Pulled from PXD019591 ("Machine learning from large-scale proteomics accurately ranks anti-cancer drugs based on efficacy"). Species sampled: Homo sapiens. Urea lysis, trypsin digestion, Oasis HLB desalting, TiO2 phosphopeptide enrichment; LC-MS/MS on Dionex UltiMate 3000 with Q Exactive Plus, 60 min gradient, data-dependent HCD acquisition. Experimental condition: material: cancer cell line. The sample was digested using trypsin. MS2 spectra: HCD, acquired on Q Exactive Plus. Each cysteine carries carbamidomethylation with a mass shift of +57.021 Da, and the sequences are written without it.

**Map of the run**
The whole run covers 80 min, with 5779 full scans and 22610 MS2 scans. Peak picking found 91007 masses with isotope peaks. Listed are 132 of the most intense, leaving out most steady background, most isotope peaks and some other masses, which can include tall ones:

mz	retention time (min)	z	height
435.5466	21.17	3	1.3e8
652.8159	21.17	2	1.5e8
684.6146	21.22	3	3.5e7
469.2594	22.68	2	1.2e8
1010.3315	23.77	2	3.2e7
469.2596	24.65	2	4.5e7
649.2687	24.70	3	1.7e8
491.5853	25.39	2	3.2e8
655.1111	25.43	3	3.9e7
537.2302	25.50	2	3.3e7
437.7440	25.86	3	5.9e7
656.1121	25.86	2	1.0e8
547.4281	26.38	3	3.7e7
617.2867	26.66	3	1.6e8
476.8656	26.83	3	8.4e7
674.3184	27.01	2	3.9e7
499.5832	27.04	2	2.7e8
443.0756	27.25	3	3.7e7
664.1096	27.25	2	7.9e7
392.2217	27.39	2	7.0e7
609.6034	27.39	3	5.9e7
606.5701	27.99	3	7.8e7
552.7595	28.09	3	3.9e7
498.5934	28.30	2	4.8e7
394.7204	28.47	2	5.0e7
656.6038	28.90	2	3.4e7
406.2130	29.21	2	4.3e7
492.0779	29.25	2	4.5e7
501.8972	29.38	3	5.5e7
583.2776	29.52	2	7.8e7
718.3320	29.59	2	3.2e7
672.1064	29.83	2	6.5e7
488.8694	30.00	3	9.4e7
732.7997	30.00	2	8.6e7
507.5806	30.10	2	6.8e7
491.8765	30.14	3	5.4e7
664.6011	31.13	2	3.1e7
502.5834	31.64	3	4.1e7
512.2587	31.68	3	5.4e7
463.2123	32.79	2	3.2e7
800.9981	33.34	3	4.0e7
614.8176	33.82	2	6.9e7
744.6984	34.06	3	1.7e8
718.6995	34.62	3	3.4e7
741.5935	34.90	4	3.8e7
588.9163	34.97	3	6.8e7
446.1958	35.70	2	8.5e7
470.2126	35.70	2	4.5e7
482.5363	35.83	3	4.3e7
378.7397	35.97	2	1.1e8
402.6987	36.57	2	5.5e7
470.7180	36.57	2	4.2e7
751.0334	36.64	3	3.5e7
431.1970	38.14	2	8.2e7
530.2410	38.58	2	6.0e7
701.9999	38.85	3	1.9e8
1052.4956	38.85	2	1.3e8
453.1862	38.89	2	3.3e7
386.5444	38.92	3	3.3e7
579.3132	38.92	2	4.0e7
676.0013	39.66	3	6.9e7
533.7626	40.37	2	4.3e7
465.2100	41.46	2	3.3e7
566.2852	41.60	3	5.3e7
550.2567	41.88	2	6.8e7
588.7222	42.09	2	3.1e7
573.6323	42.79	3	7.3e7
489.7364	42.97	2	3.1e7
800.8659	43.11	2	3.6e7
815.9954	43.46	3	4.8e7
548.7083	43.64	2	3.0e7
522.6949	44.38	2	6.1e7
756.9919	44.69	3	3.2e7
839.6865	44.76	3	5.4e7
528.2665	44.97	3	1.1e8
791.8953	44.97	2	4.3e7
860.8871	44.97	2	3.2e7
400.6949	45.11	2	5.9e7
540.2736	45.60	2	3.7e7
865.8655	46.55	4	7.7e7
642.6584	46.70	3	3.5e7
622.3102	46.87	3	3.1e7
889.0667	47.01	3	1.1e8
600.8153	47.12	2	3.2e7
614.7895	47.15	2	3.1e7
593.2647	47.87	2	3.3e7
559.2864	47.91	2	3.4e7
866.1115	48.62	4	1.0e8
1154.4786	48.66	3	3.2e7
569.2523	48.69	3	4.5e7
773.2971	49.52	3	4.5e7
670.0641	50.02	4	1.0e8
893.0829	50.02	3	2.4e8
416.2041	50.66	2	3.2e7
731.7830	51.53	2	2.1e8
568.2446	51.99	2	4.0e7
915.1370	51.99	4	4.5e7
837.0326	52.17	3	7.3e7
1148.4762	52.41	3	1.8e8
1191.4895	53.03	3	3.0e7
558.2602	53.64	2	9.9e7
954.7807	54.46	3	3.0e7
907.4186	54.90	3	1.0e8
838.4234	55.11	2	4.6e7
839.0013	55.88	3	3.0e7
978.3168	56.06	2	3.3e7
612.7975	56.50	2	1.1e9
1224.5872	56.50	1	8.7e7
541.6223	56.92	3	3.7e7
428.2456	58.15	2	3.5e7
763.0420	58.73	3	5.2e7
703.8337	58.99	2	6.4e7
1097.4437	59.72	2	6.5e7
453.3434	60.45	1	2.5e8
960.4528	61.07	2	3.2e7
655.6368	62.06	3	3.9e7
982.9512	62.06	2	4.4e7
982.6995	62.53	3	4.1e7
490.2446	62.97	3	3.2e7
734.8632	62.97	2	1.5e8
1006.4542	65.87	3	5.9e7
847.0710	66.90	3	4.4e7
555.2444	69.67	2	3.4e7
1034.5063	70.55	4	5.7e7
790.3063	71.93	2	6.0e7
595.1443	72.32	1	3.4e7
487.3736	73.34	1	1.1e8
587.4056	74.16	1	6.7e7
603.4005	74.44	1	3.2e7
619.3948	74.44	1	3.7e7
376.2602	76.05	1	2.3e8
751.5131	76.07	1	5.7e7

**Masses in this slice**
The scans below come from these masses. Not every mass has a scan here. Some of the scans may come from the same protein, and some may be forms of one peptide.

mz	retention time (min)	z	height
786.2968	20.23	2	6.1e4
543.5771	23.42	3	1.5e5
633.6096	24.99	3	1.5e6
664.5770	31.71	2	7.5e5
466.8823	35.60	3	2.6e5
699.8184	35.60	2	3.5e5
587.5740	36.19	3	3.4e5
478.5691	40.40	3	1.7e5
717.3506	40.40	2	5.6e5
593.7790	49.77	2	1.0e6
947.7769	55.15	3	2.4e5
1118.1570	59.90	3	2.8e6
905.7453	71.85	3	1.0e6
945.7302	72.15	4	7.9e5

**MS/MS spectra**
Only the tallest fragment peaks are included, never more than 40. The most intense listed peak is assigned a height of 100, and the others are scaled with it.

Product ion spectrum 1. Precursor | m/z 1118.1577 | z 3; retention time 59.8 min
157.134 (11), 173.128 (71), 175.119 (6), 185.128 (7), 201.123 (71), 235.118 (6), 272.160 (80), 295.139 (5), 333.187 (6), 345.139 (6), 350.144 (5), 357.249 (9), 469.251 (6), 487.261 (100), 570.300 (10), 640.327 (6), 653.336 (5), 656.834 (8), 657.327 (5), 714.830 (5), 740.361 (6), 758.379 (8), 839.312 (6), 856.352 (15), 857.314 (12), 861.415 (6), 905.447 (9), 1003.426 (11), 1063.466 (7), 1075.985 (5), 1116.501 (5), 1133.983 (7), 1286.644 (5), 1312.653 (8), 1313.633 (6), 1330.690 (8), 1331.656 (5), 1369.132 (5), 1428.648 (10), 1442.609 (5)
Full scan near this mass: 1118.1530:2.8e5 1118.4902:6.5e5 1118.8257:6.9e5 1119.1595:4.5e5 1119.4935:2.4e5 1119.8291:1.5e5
Candidates:
- TVAISDAAQLPHDYCTT(+79.97)PGGTLFSTT(+79.97)PGGTR, 0.30
- TVAIS(+79.97)DAAQLPHDYCTTPGGTLFSTT(+79.97)PGGTR, 0.25
- TVAISDAAQLPHDY(+79.97)CTTPGGTLFSTT(+79.97)PGGTR, 0.15
- TVAISDAAQLPHDYCT(+79.97)TPGGTLFSTT(+79.97)PGGTR, 0.05
- another sequence or form, 0.25
The fragments leave the site open.
Source protein: Eukaryotic translation initiation factor 4E-binding protein 2 (EIF4EBP2, Q13542), if the peptide is right
Assigned peaks under the best match: {"y1": 175.12, "y3": 333.19, "y5": 487.26, "y8": 856.35, "y9": 1003.43, "y10": 1116.50, "y14": 1428.65, "y14^2+": 714.83, "b2": 201.12, "b3": 272.16, "y5-H2O": 469.25, "y6-H3PO4": 570.30, "y8-H3PO4": 758.38, "y9-H3PO4": 905.45, "b7-H2O": 640.33, "a2": 173.13, "int(AI-CO)": 157.13, "int(AI)": 185.13, "int(PH)": 235.12, "int(SDAA)": 345.14, "int(PHD)": 350.14}

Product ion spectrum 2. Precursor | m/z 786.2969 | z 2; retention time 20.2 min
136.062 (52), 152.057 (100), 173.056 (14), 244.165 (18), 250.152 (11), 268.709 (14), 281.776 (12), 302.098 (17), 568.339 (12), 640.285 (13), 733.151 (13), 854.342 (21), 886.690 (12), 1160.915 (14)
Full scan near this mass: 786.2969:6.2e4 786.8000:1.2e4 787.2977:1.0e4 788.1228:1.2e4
Candidates:
- GDEASEEGQNGSS(+79.97)PK, 0.70
- GDEASEEGQNGS(+79.97)SPK, 0.15
The fragments leave the site open.
Source protein: Alpha-adducin (ADD1, P35611)
Assigned peaks under the best match: {"y2": 244.17, "y8": 854.34, "b2": 173.06, "b3": 302.10}

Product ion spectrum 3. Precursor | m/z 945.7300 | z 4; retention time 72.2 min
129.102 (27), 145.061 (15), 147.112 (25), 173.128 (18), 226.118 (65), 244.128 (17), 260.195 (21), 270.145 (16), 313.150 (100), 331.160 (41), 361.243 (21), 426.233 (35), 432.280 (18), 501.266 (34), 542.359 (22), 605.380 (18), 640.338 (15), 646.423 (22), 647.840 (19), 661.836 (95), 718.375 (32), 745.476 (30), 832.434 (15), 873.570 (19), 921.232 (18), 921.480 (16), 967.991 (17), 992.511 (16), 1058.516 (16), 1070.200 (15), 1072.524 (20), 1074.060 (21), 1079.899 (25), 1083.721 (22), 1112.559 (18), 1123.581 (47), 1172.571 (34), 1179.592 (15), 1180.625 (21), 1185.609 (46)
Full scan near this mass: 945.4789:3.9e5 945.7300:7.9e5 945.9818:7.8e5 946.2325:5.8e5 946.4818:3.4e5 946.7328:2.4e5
Candidates: no confident match

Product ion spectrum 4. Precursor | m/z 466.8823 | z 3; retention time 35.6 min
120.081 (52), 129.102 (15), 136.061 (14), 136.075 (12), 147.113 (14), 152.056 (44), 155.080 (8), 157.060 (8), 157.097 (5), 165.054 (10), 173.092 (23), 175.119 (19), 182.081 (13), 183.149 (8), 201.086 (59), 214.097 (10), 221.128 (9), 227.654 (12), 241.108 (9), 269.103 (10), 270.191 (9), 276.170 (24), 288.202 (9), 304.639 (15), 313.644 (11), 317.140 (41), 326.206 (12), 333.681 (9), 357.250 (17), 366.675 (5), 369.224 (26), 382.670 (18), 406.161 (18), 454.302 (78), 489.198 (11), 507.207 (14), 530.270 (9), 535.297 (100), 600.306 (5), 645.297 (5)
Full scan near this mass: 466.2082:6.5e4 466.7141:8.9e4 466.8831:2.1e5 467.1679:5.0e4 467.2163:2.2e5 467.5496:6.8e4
Candidates:
- KFS(+79.97)AGGDSDPPLK, 0.85
- KFSAGGDS(+79.97)DPPLK, 0.15
The fragments leave the site open.
Source protein: Zinc finger CCCH domain-containing protein 11A (ZC3H11A, O75152)
Assigned peaks under the best match: {"y1": 147.11, "y3": 357.25, "y4": 454.30, "y4^2+": 227.65, "b2": 276.17, "y1-H2O": 129.10, "b6-H3PO4": 530.27, "b7-H3PO4": 645.30, "imm F": 120.08}

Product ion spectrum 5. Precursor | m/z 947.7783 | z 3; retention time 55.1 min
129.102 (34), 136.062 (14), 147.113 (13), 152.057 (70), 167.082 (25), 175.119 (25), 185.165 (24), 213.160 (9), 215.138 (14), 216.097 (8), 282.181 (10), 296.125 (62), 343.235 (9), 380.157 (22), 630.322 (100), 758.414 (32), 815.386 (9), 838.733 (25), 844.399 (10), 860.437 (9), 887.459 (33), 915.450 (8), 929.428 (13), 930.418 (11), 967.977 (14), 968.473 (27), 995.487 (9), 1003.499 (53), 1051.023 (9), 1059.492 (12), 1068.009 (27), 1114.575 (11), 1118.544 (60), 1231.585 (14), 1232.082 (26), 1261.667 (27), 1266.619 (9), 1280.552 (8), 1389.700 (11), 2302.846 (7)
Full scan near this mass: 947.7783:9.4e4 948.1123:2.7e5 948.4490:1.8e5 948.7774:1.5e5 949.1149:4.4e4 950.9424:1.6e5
Candidates:
- LVS(+79.97)PETEASEESLQFNLEKPATGER, 0.99
Source protein: TP53-binding protein 1 (TP53BP1, Q12888)
Assigned peaks: {"y1": 175.12, "y6": 630.32, "y7": 758.41, "y8": 887.46, "y10": 1114.58, "y11": 1261.67, "y12": 1389.70, "y17^2+": 967.98, "y18^2+": 1003.50, "y19^2+": 1068.01, "y20^2+": 1118.54, "y22^2+": 1231.59, "b2": 213.16, "b3": 380.16, "y16-H2O^2+": 915.45, "y19-NH3^2+": 1059.49, "b3-H3PO4": 282.18, "b22-H2O^2+": 1232.08, "a2": 185.17, "y17^2+ iso1": 968.47}

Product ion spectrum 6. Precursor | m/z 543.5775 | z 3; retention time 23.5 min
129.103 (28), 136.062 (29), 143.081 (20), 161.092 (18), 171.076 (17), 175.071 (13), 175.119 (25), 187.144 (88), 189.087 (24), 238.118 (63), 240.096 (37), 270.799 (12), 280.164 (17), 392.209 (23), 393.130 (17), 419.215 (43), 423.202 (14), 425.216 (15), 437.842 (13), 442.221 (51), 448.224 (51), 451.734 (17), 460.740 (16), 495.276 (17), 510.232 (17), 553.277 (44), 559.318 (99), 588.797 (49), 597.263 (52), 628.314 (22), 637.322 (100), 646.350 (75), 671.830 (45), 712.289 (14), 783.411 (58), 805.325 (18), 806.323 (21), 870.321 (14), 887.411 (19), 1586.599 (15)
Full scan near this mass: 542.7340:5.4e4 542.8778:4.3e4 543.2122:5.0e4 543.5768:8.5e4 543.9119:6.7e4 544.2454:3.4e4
Candidates:
- STS(+79.97)PAGQHHSPISSR, 0.98
Source protein: Zinc finger CCCH domain-containing protein 13 (ZC3H13, Q5T200)
Assigned peaks: {"y1": 175.12, "y5": 559.32, "y5^2+": 280.16, "y6": 646.35, "y7": 783.41, "y7^2+": 392.21, "y8^2+": 460.74, "y10^2+": 553.28, "y11^2+": 588.80, "y12^2+": 637.32, "y12^3+": 425.22, "b2": 189.09, "y8-H2O^2+": 451.73, "y12-H2O^2+": 628.31, "y13-H3PO4^2+": 671.83, "b2-H2O": 171.08, "a2": 161.09, "int(SS)": 175.07}

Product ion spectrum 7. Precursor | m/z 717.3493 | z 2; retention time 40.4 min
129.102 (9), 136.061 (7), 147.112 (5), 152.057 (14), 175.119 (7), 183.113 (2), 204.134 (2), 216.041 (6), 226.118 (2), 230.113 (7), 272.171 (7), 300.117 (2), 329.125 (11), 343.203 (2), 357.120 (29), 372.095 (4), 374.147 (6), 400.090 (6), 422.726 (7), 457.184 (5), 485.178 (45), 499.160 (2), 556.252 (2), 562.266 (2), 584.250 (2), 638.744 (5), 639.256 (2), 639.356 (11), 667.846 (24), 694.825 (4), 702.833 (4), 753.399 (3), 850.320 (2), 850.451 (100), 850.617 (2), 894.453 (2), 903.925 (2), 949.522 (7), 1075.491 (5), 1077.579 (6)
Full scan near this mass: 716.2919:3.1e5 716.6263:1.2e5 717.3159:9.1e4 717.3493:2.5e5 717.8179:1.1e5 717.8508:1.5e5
Candidates:
- LY(+79.97)QVPNPQAAPR, 0.99
Source protein: Enhancer of filamentation 1 (NEDD9, Q14511)
Assigned peaks: {"y1": 175.12, "y2": 272.17, "y6": 639.36, "y7": 753.40, "y8": 850.45, "y9": 949.52, "y10": 1077.58, "b2": 357.12, "b3": 485.18, "b4": 584.25, "a2": 329.13, "a3": 457.18, "a4": 556.25, "int(PQ)": 226.12, "int(Y(+79.97)Q)": 372.10, "imm Y(ph)": 216.04}

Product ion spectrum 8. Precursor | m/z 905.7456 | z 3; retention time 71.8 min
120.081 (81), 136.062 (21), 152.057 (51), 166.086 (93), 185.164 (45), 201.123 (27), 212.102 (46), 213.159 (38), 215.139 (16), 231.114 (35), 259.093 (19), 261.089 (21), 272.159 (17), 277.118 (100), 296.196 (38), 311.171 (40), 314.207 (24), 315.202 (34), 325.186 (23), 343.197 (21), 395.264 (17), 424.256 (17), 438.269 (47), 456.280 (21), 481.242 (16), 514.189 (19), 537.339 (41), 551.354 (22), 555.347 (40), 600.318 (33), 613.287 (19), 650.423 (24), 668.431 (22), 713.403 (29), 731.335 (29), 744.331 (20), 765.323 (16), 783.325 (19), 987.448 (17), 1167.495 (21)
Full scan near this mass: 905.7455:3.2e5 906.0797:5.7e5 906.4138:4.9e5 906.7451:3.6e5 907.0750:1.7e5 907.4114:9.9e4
Candidates:
- IVTVAAISQDSNPAT(+79.97)PNVSTNMEEF, 0.65
- IVTVAAISQDS(+79.97)NPATPNVSTNMEEF, 0.15
- IVTVAAISQDSNPATPNVS(+79.97)TNMEEF, 0.05
- another sequence or form, 0.15
The fragments leave the site open.
Source protein: Transcription factor Sp4 (SP4, Q02446)
Assigned peaks under the best match: {"y1": 166.09, "y10": 1167.50, "b2": 213.16, "b3": 314.21, "b6": 555.35, "b7": 668.43, "y2-H2O": 277.12, "b3-H2O": 296.20, "b4-H2O": 395.26, "b6-H2O": 537.34, "b7-H2O": 650.42, "a2": 185.16, "int(VT)": 201.12, "int(NP)": 212.10, "int(EE)": 259.09, "int(ME)": 261.09, "int(TVA)": 272.16, "int(PNV)": 311.17, "int(TVAA)": 343.20, "imm F": 120.08}

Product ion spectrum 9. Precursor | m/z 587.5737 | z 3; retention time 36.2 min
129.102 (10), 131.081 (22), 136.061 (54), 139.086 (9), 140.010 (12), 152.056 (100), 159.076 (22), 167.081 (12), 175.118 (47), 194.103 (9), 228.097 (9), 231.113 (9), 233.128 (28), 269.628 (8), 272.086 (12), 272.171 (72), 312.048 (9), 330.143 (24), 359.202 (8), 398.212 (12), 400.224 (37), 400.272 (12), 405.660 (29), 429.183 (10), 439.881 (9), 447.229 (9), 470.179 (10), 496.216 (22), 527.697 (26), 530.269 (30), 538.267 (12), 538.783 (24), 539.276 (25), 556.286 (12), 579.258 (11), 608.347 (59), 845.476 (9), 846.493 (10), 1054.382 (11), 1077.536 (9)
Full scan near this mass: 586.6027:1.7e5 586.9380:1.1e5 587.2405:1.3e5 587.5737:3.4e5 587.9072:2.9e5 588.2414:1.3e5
Candidates:
- SAS(+79.97)PYPSHSLSS(+79.97)PQR, 0.65
- SAS(+79.97)PYPSHSLS(+79.97)SPQR, 0.20
- another sequence or form, 0.15
The fragments leave the site open.
Source protein: Zinc finger CCCH domain-containing protein 13 (ZC3H13, Q5T200)
Assigned peaks under the best match: {"y1": 175.12, "y3": 400.22, "y8^2+": 496.22, "b2": 159.08, "y5-H3PO4": 556.29, "y8-H3PO4^2+": 447.23, "y10-H3PO4": 1077.54, "y10-H3PO4^2+": 539.28, "y10-H2O^2+": 579.26, "b3-H3PO4": 228.10, "a2": 131.08}

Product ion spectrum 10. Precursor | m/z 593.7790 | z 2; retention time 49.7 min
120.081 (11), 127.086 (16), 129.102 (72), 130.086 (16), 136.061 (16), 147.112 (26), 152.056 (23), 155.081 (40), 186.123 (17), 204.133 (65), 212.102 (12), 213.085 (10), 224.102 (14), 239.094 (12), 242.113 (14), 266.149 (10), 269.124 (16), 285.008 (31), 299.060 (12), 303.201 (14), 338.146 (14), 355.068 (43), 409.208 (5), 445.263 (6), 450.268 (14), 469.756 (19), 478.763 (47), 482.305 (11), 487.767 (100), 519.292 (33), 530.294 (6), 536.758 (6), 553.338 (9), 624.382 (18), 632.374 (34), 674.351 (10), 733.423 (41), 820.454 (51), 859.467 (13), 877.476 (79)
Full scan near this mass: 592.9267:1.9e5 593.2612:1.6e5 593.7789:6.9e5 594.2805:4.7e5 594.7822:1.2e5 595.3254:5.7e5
Candidates:
- GGPGSTLS(+79.97)FVGK, 0.98
Source protein: Telomerase RNA component interacting RNase (TRIR, Q9BQ61)
Assigned peaks: {"y1": 147.11, "y2": 204.13, "y3": 303.20, "y4": 450.27, "y10^2+": 536.76, "b3": 212.10, "b4": 269.12, "y1-H2O": 129.10, "y1-NH3": 130.09, "y2-H2O": 186.12, "y5-H3PO4": 519.29, "y6-H3PO4": 632.37, "y7-H3PO4": 733.42, "y8-H3PO4": 820.45, "y9-H3PO4": 877.48, "y10-H3PO4^2+": 487.77, "b5-H2O": 338.15, "int(GP-CO)": 127.09, "int(GP)": 155.08, "int(PGS-H2O)": 224.10, "int(PGS)": 242.11, "imm F": 120.08}

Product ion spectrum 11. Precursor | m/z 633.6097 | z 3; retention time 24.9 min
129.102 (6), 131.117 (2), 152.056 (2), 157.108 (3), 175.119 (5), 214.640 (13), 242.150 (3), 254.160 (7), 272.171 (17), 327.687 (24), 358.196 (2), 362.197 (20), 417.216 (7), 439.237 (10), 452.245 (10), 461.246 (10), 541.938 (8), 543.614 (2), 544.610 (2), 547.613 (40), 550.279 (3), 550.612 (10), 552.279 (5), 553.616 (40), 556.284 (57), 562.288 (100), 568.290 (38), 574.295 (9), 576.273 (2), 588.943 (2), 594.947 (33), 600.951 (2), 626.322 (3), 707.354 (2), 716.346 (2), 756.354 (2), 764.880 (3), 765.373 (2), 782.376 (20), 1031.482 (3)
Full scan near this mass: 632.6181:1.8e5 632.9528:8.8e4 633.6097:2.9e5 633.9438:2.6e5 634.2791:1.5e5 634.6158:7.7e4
Candidates:
- RPAEATSS(+79.97)PTS(+79.97)PERPR, 0.80
- RPAEATS(+79.97)SPTS(+79.97)PERPR, 0.15
The fragments leave the site open.
Source protein: Multiple myeloma tumor-associated protein 2 (MMTAG2, Q9BU76)
Assigned peaks under the best match: {"y1": 175.12, "y2": 272.17, "y3^2+": 214.64, "y5^2+": 327.69, "b2": 254.16, "b6": 626.32, "y1-H2O": 157.11, "y6-H3PO4^2+": 362.20, "y8-H3PO4^2+": 461.25, "b8-H3PO4": 782.38, "prec-H3PO4^3+": 600.95}

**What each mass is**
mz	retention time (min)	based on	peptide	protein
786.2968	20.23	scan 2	GDEASEEGQNGSS(+79.97)PK (site uncertain)	ADD1
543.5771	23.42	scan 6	STS(+79.97)PAGQHHSPISSR	ZC3H13
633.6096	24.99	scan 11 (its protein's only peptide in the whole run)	RPAEATSS(+79.97)PTS(+79.97)PERPR (site uncertain)	MMTAG2 (rests on one peptide)
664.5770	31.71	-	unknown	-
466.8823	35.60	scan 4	KFS(+79.97)AGGDSDPPLK (site uncertain)	ZC3H11A
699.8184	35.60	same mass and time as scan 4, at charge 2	KFS(+79.97)AGGDSDPPLK (site uncertain)	ZC3H11A
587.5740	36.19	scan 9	SAS(+79.97)PYPSHSLSS(+79.97)PQR (site uncertain)	ZC3H13
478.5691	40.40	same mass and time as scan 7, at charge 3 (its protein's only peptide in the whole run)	LY(+79.97)QVPNPQAAPR	NEDD9 (rests on one peptide)
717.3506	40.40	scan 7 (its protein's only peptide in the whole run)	LY(+79.97)QVPNPQAAPR	NEDD9 (rests on one peptide)
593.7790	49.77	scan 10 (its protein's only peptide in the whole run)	GGPGSTLS(+79.97)FVGK	TRIR (rests on one peptide)
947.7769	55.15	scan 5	LVS(+79.97)PETEASEESLQFNLEKPATGER	TP53BP1
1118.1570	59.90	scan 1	TVAISDAAQLPHDYCTT(+79.97)PGGTLFSTT(+79.97)PGGTR (only a guess)	EIF4EBP2, if the peptide is right
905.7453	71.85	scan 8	IVTVAAISQDSNPAT(+79.97)PNVSTNMEEF (site uncertain)	SP4
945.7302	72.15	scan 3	unknown	-

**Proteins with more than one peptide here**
- Scans 6 and 9: 2 peptides of Zinc finger CCCH domain-containing protein 13 (ZC3H13, Q5T200). These scans cover residues 316-330 and 370-384 of its 1668 residues.